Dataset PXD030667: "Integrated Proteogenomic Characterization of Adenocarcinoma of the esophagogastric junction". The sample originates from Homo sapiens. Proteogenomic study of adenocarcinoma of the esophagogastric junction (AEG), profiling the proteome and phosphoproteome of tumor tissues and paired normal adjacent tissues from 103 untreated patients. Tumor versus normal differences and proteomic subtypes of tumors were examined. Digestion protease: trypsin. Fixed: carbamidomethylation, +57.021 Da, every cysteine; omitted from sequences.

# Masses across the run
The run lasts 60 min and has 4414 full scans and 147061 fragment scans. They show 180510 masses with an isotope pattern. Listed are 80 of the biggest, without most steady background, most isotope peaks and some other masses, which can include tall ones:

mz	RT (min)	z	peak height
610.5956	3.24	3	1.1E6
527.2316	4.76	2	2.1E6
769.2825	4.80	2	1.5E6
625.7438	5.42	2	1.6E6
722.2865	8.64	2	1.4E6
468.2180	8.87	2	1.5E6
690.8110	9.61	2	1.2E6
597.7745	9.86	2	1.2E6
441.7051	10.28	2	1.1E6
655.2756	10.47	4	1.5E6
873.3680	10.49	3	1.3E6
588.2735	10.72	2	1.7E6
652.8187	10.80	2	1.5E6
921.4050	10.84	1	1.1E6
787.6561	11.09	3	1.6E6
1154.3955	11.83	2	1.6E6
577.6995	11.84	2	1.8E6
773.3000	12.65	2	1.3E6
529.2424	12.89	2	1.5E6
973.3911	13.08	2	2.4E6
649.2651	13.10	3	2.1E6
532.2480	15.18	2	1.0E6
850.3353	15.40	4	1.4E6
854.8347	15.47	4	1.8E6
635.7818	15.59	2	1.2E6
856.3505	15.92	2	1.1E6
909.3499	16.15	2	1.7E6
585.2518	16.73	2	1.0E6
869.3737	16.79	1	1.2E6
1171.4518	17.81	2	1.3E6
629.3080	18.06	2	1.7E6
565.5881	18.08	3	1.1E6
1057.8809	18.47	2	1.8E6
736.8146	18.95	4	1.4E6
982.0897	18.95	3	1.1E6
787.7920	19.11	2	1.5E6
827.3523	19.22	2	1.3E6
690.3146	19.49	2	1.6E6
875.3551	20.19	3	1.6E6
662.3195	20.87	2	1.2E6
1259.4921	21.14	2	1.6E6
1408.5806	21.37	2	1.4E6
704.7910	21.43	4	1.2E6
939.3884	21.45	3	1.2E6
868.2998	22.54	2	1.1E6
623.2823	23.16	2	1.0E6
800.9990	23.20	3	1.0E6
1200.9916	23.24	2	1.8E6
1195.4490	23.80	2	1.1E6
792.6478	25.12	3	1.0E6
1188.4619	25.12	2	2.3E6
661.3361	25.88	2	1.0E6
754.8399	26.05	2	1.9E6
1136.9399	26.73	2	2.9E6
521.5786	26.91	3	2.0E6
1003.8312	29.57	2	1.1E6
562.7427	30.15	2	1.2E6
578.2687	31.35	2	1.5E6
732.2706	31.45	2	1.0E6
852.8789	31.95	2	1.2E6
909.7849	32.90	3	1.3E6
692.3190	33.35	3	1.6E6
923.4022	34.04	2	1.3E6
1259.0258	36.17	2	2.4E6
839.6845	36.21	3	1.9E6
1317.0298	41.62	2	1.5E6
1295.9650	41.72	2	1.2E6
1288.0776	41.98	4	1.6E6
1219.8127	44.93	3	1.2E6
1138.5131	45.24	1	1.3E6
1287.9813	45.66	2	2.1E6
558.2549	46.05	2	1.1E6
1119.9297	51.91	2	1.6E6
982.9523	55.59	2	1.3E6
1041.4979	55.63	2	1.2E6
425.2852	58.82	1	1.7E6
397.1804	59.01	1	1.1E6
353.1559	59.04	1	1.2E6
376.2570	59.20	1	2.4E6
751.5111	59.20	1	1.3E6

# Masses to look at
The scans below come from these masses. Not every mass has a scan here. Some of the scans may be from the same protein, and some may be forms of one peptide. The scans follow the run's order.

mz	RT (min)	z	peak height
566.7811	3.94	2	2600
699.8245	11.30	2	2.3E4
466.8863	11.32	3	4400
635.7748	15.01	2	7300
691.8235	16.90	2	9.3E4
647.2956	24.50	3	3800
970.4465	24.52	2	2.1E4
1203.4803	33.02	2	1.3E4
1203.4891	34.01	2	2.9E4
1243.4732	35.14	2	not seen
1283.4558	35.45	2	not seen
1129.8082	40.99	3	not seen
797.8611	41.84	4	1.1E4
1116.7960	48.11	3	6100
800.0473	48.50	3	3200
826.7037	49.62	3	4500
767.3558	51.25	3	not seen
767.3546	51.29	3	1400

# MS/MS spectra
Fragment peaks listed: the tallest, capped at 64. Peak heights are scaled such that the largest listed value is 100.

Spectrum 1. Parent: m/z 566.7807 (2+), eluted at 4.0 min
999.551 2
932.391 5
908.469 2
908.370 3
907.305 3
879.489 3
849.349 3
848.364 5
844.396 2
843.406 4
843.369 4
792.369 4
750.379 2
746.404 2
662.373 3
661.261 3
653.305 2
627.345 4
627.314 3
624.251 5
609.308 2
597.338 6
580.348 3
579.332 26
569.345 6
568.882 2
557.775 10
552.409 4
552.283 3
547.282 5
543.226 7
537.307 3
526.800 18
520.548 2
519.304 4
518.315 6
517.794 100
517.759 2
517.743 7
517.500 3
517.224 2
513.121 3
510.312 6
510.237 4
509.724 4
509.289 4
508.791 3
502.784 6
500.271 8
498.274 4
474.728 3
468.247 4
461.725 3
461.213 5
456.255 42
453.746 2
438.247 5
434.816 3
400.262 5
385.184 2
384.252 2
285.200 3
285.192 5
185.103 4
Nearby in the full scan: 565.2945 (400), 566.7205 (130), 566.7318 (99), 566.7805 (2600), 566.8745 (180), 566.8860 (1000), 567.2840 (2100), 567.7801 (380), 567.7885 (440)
Assigned peaks:
y4: 456.255
y7 +PQS(+79.97): 848.364
b2 +KR: 285.200
b4 +PQ: 510.312
y4-18: 438.247
y7-98: 750.379
y8-98^2: 453.746
b5-98: 579.332
p-98^2: 517.794
p-18^2: 557.775
Top candidate: KRPQS(+79.97)PSPR, 95%
Protein: Protein SCAF11 (SCAF11, Q99590)

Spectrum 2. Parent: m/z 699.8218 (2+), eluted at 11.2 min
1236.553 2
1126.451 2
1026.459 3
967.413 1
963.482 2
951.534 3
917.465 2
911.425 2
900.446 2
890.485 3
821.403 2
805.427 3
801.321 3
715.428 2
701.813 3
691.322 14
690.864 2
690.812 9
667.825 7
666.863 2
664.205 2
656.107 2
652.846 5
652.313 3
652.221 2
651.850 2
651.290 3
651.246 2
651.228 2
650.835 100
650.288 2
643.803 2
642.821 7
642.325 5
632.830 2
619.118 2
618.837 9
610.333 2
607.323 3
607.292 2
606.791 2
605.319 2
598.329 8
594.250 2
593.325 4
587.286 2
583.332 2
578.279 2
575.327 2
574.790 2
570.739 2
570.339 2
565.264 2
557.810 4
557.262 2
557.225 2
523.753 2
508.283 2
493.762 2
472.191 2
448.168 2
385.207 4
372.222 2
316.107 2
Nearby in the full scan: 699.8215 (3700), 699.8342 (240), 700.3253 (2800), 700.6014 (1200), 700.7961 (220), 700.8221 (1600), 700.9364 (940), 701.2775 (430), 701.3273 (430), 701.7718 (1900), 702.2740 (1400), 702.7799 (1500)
Assigned peaks:
y6: 801.321
y9^2 +VGR: 557.262
y10^2 +V: 606.791
b4: 385.207
b6 +GR: 598.329
y3-18: 372.222
y10-98^2: 557.810
y10-64^2: 574.790
y11-98^2: 593.325
b9-98: 911.425
b10-98: 1026.459
a6: 570.339
p-98^2: 650.835
p-64^2: 667.825
p-18^2: 690.812
p-17^2: 691.322
y10^2 M+1: 607.292
Top candidate: DAVVGRPS(+79.97)M(+15.99)DKK, 99%
Protein: Atlastin-3 (ATL3, Q6DD88)

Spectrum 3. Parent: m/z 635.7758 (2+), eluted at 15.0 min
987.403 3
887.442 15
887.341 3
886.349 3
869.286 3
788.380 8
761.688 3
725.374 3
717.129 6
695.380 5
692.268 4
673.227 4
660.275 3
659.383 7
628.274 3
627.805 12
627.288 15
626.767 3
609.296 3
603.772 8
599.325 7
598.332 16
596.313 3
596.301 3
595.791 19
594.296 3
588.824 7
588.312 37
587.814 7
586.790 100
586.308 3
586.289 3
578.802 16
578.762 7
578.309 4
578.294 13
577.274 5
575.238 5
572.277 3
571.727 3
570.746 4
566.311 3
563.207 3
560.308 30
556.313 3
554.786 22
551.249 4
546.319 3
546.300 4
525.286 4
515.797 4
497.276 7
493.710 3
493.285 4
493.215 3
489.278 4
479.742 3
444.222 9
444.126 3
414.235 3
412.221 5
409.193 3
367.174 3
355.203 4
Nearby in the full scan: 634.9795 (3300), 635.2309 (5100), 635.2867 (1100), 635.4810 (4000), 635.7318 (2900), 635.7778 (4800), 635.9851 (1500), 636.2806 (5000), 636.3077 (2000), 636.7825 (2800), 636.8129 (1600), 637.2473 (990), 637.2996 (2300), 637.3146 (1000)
Against scan 2, this peptide measures about 128.09 Da lighter. Shared peaks include that scan's b6. Moved by the same mass, divided by the ion's charge: scan 2's y6 to 673.227 (y5 here), y9^2 to 493.215 (y8^2 here).
Assigned peaks:
y5: 673.227
y7 +GR: 886.349
y8^2 +V: 493.215
b6: 598.332
b7 +P: 695.380
y8-98: 887.442
y8-98^2: 444.222
p-98^2: 586.790
Top candidate: DAVVGRPS(+79.97)M(+15.99)DK, 90%
Protein: Atlastin-3 (ATL3, Q6DD88)

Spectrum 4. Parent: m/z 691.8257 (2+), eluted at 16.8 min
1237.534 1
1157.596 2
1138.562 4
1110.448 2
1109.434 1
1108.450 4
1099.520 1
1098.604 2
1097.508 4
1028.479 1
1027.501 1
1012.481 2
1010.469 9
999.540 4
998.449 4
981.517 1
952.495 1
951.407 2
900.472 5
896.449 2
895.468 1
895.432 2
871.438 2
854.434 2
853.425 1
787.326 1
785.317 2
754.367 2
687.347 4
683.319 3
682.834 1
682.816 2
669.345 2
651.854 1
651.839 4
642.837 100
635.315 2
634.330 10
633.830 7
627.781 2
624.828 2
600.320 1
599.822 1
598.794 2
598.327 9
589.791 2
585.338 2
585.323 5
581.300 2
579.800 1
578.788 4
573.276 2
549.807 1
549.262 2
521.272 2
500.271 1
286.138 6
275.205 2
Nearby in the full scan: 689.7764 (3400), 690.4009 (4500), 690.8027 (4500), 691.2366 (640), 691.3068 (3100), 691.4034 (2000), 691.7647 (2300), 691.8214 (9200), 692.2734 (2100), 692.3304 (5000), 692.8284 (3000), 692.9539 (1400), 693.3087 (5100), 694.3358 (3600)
Against scan 2, the neutral mass is about 15.99 Da lighter. The peaks in common include scan 2's b6. Moved by the same mass, divided by the ion's charge: that scan's y6 to 785.317, y9^2 to 549.262, y10^2 to 598.794.
Assigned peaks:
y2 +KK: 275.205
y4 +MD: 521.272
y6 +PS(+79.97): 785.317
y8 +GR: 998.449
y9 +V: 1097.508
y9^2: 549.262
y10^2 +V: 598.794
b3 +DAV: 286.138
b6 +VGR: 598.327
b10: 1108.450
y6-98: 687.347
y8-98: 900.472
y9-98: 999.540
y9-98^2: 500.271
y10-98: 1098.604
y10-98^2: 549.807
y10-18^2: 589.791
y11-98^2: 585.323
b6-17: 581.300
b9-98: 895.432
b10-98: 1010.469
b11-98: 1138.562
p-98^2: 642.837
p-18^2: 682.816
p-17^2: 683.319
Top candidate: DAVVGRPS(+79.97)MDKK, 99%
Protein: Atlastin-3 (ATL3, Q6DD88)

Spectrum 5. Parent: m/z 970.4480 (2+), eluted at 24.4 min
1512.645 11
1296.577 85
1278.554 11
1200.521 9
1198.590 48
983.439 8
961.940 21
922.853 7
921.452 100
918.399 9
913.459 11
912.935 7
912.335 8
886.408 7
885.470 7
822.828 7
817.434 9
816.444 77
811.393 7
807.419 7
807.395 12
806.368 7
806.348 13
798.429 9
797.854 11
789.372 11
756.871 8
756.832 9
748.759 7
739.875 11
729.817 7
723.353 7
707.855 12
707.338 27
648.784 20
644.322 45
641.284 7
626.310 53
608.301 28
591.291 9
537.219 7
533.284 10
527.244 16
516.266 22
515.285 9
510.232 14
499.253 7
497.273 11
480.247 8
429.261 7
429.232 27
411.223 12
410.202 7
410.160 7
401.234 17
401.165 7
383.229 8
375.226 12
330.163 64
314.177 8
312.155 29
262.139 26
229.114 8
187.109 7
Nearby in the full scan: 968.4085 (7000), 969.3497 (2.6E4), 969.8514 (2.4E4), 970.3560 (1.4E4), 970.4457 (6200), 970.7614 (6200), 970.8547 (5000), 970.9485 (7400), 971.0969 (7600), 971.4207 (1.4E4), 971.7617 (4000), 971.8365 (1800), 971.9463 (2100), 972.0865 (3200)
Assigned peaks:
y2 +DK: 262.139
y3 +I: 375.226
y5 +DT: 591.291
y7 +PK: 816.444
y8 +S(+79.97): 983.439
y11 +PSE: 1296.577
y11^2: 648.784
b2 +VE: 229.114
b3 +T: 330.163
b4 +V: 429.232
b5 +S: 516.266
b6 +Q: 644.322
y7-18: 798.429
y8-98: 885.470
y11-98: 1198.590
y11-18: 1278.554
y13-98^2: 707.338
y14-98^2: 756.871
y15-98^2: 807.395
b3-18: 312.155
b4-18: 411.223
b6-18: 626.310
b7-18: 723.353
b8-17: 811.393
a4: 401.234
p-98^2: 921.452
p-17^2: 961.940
Top candidate: VETVSQPSES(+79.97)PKDTIDK, 99%
Protein: Protein SCAF11 (SCAF11, Q99590)

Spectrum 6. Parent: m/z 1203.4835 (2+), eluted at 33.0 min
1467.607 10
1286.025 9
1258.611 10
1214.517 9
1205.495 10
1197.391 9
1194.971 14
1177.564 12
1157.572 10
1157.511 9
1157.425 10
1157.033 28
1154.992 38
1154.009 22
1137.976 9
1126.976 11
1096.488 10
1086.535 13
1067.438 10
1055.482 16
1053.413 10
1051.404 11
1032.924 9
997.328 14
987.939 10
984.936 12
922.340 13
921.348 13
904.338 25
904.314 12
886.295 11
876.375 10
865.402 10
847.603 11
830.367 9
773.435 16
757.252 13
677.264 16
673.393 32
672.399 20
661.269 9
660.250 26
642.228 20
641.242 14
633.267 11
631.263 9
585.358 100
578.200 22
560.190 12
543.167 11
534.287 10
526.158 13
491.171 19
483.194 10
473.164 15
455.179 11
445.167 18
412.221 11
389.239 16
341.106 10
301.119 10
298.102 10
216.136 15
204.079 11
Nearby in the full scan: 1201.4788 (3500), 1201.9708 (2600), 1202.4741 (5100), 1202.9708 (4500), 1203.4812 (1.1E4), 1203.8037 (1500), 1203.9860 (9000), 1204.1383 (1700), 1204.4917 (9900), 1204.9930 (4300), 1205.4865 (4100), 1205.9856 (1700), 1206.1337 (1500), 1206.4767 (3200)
Assigned peaks:
y3 +LEK: 389.239
y5 +PV: 585.358
y6 +S: 672.399
y7 +T: 773.435
y9 +S(+79.97)D: 1055.482
b5: 491.171
b6 +S: 578.200
b7 +V: 677.264
b9 +DE: 921.348
y10-98: 1086.535
y11-98: 1157.572
y12-98: 1258.611
y13-18: 1467.607
b5-18: 473.164
b6-18: 560.190
b7-17: 660.250
b9-17: 904.314
p-17^2: 1194.971
Top candidate: SSSNDSVDEETAES(+79.97)DTSPVLEK, 95%
Protein: Protein SCAF11 (SCAF11, Q99590)

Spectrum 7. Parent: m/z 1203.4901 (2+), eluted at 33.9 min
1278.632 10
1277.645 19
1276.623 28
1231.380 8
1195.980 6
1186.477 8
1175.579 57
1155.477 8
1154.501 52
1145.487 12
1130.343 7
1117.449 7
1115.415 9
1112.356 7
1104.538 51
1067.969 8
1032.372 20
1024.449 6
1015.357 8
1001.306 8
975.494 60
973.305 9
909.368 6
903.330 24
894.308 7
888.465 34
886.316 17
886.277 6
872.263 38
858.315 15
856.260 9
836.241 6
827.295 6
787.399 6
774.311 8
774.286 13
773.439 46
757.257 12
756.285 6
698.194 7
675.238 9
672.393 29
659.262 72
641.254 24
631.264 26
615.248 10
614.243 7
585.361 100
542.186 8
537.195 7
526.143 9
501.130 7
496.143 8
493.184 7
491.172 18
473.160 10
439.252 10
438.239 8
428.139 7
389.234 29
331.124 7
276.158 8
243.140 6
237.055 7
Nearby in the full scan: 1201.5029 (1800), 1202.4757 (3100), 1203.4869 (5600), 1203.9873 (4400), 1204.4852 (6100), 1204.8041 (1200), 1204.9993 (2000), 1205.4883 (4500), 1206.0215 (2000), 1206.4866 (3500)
The same precursor as scan 6. A modification may sit on another residue here, which would move the fragments between the two sites. Shared peaks include that scan's b5, y3, y5, y6 and y7.
Assigned peaks:
y2 +EK: 276.158
y3 +L: 389.234
y5 +PV: 585.361
y6 +S: 672.393
y7 +T: 773.439
y8 +D: 888.465
y9 +S: 975.494
y10 +E: 1104.538
y11 +A: 1175.579
y12 +T: 1276.623
b5: 491.172
b8 +S(+79.97)VD: 872.263
b9 +E: 1001.306
b10 +E: 1130.343
b11 +T: 1231.380
b5-18: 473.160
b7-98: 659.262
b8-98: 774.286
b9-98: 903.330
b10-98: 1032.372
a9: 973.305
p-98^2: 1154.501
int(PVLE): 439.252
int(NDS(+79.97)V): 496.143
Top candidate: SSSNDS(+79.97)VDEETAESDTSPVLEK, 90%; alternatively S(+79.97)SSNDSVDEETAESDTSPVLEK, 5%
These differ only in where the modification sits.
Protein: Protein SCAF11 (SCAF11, Q99590)

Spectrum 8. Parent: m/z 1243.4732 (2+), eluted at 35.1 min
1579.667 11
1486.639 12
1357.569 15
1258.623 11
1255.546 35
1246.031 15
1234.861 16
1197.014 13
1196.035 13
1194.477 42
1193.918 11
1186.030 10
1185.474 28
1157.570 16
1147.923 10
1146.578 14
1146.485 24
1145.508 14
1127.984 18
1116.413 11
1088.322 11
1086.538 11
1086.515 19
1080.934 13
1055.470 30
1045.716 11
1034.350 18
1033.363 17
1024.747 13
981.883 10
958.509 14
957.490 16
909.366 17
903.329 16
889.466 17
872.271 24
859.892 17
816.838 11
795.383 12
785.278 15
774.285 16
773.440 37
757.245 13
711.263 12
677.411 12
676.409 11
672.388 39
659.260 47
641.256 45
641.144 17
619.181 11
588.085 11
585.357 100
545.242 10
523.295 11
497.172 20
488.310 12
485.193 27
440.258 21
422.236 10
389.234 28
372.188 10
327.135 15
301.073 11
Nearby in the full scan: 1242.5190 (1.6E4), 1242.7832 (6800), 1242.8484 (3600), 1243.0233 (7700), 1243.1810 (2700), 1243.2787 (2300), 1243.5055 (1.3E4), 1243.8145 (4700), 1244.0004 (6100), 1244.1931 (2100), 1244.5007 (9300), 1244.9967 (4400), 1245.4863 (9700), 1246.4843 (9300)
Assigned peaks:
y3 +LEK: 389.234
y4 +V: 488.310
y5 +P: 585.357
y6 +S: 672.388
y7 +T: 773.440
y9 +S(+79.97)D: 1055.470
y11 +AE: 1255.546
b7: 757.245
b8 +D: 872.271
y9-98: 957.490
y10-98: 1086.538
y11-98: 1157.570
y12-98: 1258.623
y20-17^2: 1147.923
b6-17: 641.144
b7-98: 659.260
b8-98: 774.285
b9-98: 903.329
p-98^2: 1194.477
Top candidate: SSSNDS(+79.97)VDEETAES(+79.97)DTSPVLEK, 35%; alternatively S(+79.97)SSNDSVDEETAES(+79.97)DTSPVLEK, 35%; alternatively SS(+79.97)SNDSVDEETAES(+79.97)DTSPVLEK, 15%; alternatively SSS(+79.97)NDSVDEETAES(+79.97)DTSPVLEK, 10%
These differ only in where the modification sits.
Protein: Protein SCAF11 (SCAF11, Q99590)

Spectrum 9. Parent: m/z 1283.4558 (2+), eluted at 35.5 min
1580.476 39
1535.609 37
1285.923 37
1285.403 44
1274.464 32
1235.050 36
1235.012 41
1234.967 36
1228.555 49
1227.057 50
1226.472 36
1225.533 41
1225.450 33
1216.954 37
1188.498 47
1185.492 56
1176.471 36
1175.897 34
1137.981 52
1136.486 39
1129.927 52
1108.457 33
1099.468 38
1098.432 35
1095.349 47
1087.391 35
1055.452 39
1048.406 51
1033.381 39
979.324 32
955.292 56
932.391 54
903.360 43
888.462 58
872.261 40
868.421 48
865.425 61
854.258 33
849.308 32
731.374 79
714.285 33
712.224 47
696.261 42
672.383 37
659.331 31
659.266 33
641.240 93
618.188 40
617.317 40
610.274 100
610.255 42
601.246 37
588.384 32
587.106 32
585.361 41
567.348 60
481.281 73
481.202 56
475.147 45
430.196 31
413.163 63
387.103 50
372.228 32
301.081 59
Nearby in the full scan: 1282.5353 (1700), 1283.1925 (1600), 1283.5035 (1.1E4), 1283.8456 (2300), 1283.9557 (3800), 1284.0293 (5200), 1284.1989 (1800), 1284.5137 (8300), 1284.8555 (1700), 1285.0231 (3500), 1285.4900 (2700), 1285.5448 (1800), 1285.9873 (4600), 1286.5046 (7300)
Assigned peaks:
y5: 585.361
y6 +S: 672.383
y8 +DT: 888.462
y9 +S(+79.97): 1055.452
b8: 872.261
y5-18: 567.348
b7-98: 659.266
b8-18: 854.258
b14-98: 1580.476
p-18^2: 1274.464
Top candidate: S(+79.97)SSNDSVDEET(+79.97)AES(+79.97)DTSPVLEK, 15%; alternatively SSSNDS(+79.97)VDEET(+79.97)AES(+79.97)DTSPVLEK, 10%; alternatively S(+79.97)SSNDSVDEET(+79.97)AESDTS(+79.97)PVLEK, 5%
These differ only in where the modification sits.
Protein: Protein SCAF11 (SCAF11, Q99590), if the peptide is right

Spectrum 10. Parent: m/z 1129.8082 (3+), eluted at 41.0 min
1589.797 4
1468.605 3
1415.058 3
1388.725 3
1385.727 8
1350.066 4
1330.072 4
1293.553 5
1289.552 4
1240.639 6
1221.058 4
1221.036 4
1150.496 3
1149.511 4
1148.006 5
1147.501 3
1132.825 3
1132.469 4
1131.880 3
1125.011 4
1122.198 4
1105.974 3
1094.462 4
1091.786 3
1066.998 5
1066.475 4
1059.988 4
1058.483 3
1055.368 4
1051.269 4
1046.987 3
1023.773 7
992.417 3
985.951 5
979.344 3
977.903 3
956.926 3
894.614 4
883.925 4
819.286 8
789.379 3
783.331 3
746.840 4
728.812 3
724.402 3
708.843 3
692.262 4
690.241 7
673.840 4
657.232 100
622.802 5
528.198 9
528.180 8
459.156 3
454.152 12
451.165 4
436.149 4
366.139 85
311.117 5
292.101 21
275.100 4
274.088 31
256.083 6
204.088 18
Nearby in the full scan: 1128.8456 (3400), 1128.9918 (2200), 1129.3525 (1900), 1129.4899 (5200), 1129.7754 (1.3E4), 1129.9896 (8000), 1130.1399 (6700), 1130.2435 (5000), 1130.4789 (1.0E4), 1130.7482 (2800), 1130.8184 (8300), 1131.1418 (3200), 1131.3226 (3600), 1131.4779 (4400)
Assigned peaks: none
Top candidate: no confident match

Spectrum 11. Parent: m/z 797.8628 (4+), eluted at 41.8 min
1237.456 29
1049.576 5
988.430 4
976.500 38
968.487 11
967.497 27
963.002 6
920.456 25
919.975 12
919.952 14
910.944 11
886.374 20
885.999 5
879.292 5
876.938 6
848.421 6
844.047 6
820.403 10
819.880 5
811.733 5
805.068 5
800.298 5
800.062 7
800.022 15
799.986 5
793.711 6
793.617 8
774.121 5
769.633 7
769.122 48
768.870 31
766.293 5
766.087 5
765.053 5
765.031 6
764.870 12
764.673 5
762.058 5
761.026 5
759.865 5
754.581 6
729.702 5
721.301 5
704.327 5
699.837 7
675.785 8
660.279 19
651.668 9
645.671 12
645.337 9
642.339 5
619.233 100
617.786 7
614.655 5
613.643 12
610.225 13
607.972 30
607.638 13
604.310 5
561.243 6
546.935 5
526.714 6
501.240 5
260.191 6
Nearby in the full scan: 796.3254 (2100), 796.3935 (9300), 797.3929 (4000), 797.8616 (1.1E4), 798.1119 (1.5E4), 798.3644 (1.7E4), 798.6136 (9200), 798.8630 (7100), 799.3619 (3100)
Assigned peaks:
y6: 660.279
y8 +PE: 886.374
y11 +PSS(+79.97): 1237.456
y11^2: 619.233
y12^2 +L: 675.785
b15^3: 546.935
b17^2 +LS: 919.952
b17^3: 613.643
b18^2 +L: 976.500
y11-18^2: 610.225
b17-18^2: 910.944
b18-18^2: 967.497
p-17^4: 793.617
b17^2 M+1: 920.456
Top candidate: LLHQHDGSGSLHDIQLSLPSS(+79.97)PEPEDGDK, 55%; alternatively LLHQHDGSGSLHDIQLSLPS(+79.97)SPEPEDGDK, 5%
These differ only in where the modification sits.
Protein: Serine-rich coiled-coil domain-containing protein 2 (CCSER2, Q9H7U1), if the peptide is right

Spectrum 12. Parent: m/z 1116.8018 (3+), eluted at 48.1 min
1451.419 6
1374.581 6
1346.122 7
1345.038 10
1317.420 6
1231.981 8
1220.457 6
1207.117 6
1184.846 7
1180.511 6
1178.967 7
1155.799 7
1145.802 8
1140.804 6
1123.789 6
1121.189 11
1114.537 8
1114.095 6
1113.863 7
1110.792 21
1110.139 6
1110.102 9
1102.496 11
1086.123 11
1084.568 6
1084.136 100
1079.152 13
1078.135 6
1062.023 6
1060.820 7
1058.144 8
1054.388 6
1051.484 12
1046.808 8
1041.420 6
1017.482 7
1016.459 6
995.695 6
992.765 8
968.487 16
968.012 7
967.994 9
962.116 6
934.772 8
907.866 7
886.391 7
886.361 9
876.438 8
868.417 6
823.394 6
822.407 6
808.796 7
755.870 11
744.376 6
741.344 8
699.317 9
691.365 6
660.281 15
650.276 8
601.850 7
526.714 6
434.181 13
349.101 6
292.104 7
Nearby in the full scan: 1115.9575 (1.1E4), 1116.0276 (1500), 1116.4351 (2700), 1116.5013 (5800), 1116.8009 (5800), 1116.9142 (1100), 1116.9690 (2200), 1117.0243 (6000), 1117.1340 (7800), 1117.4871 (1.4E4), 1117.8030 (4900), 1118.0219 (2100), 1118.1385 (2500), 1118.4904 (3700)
Assigned peaks:
y4: 434.181
y6 +PE: 660.281
y11: 1317.420
b6: 744.376
b14^2: 755.870
b16^2 +QL: 876.438
b23^2: 1345.038
p-98^3: 1084.136
p-18^3: 1110.792
Top candidate: LLHQHDGSGSLHDIQLS(+79.97)LPS(+79.97)S(+79.97)PEPEDGDK, 85%
Protein: Serine-rich coiled-coil domain-containing protein 2 (CCSER2, Q9H7U1)

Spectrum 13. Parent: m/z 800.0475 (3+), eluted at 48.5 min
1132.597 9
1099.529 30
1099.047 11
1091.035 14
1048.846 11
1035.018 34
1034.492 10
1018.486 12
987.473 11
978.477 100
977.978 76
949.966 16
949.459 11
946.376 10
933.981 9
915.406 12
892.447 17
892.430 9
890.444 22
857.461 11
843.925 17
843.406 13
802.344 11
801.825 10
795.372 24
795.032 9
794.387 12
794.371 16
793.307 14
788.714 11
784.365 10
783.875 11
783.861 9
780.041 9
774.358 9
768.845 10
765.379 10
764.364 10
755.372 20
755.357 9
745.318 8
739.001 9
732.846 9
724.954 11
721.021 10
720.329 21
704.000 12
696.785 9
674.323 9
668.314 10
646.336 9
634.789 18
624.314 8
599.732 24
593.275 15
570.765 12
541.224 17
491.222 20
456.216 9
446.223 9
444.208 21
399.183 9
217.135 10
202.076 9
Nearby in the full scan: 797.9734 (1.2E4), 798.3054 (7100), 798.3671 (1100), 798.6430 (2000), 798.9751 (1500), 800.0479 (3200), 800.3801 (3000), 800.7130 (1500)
Assigned peaks:
y4: 491.222
y6 +QT: 720.329
y8 +GL: 890.444
y9 +Q: 1018.486
y13^2: 764.364
y17^2: 949.459
y18^2 +G: 977.978
y19^2 +L: 1034.492
y20^2 +E: 1099.047
b4: 444.208
y13-18^2: 755.372
b15-18^2: 774.358
p-17^3: 794.387
y17^2 M+1: 949.966
y18^2 M+1: 978.477
Top candidate: SNELGDVGVHCVLQGLQTPSCK, 90%
Protein: Ribonuclease inhibitor (RNH1, P13489)

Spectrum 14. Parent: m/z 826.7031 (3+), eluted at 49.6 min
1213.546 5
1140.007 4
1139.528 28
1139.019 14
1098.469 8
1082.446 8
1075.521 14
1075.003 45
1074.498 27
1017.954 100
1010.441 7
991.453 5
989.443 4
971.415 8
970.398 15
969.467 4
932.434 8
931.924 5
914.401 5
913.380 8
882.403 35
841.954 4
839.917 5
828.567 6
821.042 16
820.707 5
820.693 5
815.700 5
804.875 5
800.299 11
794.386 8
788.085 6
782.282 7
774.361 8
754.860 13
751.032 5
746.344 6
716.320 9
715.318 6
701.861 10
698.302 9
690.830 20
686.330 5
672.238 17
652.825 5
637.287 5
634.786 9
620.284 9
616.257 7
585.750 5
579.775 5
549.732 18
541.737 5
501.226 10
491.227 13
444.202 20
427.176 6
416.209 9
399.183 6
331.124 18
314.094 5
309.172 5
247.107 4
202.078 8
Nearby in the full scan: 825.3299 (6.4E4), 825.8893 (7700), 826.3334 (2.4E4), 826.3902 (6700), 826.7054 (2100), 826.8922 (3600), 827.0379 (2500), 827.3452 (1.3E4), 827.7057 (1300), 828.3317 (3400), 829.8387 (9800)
Against scan 13, this peptide measures about 79.97 Da heavier. The peaks in common include that scan's b4 and y4. Moved by the same mass, divided by the ion's charge: that scan's y6 to 800.299, y8 to 970.398, y9 to 1098.469, y17^2 to 989.443, y18^2 to 1017.954.
Assigned peaks:
y4: 491.227
y5 +T(+79.97): 672.238
y6 +Q: 800.299
y7 +L: 913.380
y8 +G: 970.398
y9 +Q: 1098.469
y9^2: 549.732
y15^2: 882.403
y16^2 +V: 931.924
y17^2 +D: 989.443
y18^2 +G: 1017.954
y19^2 +L: 1074.498
y20^2 +E: 1139.019
b2 +SN: 202.078
b3 +E: 331.124
b4 +L: 444.202
b5 +G: 501.226
b6 +D: 616.257
b7 +V: 715.318
b13^2: 690.830
b14^2 +Q: 754.860
b16^2 +GL: 839.917
y6-18: 782.282
b3-17: 314.094
b4-17: 427.176
b7-17: 698.302
b10-17: 991.453
b14-17^2: 746.344
b15-18^2: 774.361
a4: 416.209
p-18^3: 820.707
p-17^3: 821.042
y19^2 M+1: 1075.003
y20^2 M+1: 1139.528
Top candidate: SNELGDVGVHCVLQGLQT(+79.97)PSCK, 95%
Protein: Ribonuclease inhibitor (RNH1, P13489)

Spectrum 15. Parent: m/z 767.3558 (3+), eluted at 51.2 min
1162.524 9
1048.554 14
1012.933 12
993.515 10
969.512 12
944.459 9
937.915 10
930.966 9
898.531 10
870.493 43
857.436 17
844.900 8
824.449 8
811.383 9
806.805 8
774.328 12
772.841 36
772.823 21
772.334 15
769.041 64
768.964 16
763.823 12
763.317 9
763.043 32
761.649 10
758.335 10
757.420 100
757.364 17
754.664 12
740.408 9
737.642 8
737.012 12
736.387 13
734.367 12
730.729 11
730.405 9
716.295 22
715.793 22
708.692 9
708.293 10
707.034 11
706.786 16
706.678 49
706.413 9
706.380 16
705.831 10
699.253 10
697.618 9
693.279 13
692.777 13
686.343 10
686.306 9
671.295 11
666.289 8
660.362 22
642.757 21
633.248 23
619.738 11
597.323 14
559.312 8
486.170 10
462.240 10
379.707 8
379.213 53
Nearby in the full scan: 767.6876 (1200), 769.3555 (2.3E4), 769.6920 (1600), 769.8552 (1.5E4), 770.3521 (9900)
Assigned peaks:
y6: 660.362
y7 +P: 757.420
y7^2: 379.213
y8 +L: 870.493
y13^2: 730.405
b12^2: 715.793
b13^2 +L: 772.334
y7-17: 740.408
b11-18^2: 633.248
b12-18^2: 706.786
b13-18^2: 763.317
b13-17^2: 763.823
b12^2 M+1: 716.295
Top candidate: S(+79.97)QSFSHSIQNSFLPPSSITR, 35%; alternatively SQSFSHS(+79.97)IQNSFLPPSSITR, 10%; alternatively SQS(+79.97)FSHSIQNSFLPPSSITR, 5%
These differ only in where the modification sits.
Protein: Serine-rich coiled-coil domain-containing protein 2 (CCSER2, Q9H7U1), if the peptide is right

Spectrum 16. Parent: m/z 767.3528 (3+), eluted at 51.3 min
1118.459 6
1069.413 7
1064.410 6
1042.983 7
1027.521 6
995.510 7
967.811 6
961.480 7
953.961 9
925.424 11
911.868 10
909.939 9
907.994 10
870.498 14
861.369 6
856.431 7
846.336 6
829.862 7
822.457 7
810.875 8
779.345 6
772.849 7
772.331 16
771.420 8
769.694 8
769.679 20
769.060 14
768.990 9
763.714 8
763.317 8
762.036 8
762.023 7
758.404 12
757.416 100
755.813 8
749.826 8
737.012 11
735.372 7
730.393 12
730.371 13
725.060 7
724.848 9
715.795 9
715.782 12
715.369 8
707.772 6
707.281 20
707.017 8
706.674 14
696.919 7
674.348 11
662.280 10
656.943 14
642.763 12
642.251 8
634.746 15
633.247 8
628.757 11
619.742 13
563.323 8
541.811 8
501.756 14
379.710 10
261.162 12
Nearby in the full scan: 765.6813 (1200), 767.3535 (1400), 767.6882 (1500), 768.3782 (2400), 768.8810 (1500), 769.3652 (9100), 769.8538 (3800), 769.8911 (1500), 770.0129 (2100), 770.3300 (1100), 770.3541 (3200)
Assigned peaks:
y5: 563.323
y7 +PP: 757.416
y8 +L: 870.498
y13^2: 730.393
y18^2: 1042.983
b11^2: 642.251
b12^2 +F: 715.795
b13^2 +L: 772.331
b9-18: 1064.410
b11-18^2: 633.247
b12-17^2: 707.281
b13-18^2: 763.317
Top candidate: SQSFSHS(+79.97)IQNSFLPPSSITR, 30%; alternatively SQSFS(+79.97)HSIQNSFLPPSSITR, 20%; alternatively SQS(+79.97)FSHSIQNSFLPPSSITR, 15%; alternatively S(+79.97)QSFSHSIQNSFLPPSSITR, 15%
These differ only in where the modification sits.
Protein: Serine-rich coiled-coil domain-containing protein 2 (CCSER2, Q9H7U1)

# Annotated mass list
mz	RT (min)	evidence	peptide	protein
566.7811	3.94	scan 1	KRPQS(+79.97)PSPR	SCAF11
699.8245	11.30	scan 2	DAVVGRPS(+79.97)M(+15.99)DKK	ATL3
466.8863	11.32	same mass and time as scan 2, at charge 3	DAVVGRPS(+79.97)M(+15.99)DKK	ATL3
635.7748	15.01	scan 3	DAVVGRPS(+79.97)M(+15.99)DK	ATL3
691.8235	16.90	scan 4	DAVVGRPS(+79.97)MDKK	ATL3
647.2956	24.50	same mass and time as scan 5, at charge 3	VETVSQPSES(+79.97)PKDTIDK	SCAF11
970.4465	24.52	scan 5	VETVSQPSES(+79.97)PKDTIDK	SCAF11
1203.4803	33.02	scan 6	SSSNDSVDEETAES(+79.97)DTSPVLEK	SCAF11
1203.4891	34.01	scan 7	SSSNDS(+79.97)VDEETAESDTSPVLEK (site uncertain)	SCAF11
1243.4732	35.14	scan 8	SSSNDS(+79.97)VDEETAES(+79.97)DTSPVLEK (site uncertain)	SCAF11
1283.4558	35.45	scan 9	S(+79.97)SSNDSVDEET(+79.97)AES(+79.97)DTSPVLEK (only a guess)	SCAF11, if the peptide is right
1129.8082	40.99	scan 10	no label	-
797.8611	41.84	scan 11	LLHQHDGSGSLHDIQLSLPSS(+79.97)PEPEDGDK (uncertain)	CCSER2, if the peptide is right
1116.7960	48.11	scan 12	LLHQHDGSGSLHDIQLS(+79.97)LPS(+79.97)S(+79.97)PEPEDGDK	CCSER2
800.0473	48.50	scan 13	SNELGDVGVHCVLQGLQTPSCK	RNH1
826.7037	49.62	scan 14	SNELGDVGVHCVLQGLQT(+79.97)PSCK	RNH1
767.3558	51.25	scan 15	S(+79.97)QSFSHSIQNSFLPPSSITR (only a guess)	CCSER2, if the peptide is right
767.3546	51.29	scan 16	SQSFSHS(+79.97)IQNSFLPPSSITR (site uncertain)	CCSER2

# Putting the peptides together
- Scans 1, 5, 6, 7 and 8: 3 peptides of Protein SCAF11 (SCAF11, Q99590). These scans cover residues 400-421, 767-783 and 812-820 of its 1463 residues. Scan 9 may belong here too.
- Scans 2, 3 and 4: 2 peptides of Atlastin-3 (ATL3, Q6DD88). These scans cover residues 528-539 of its 541 residues.
- Scans 12 and 16: 2 peptides of Serine-rich coiled-coil domain-containing protein 2 (CCSER2, Q9H7U1). These scans cover residues 221-240 and 685-713 of its 834 residues. Scans 11 and 15 may belong here too.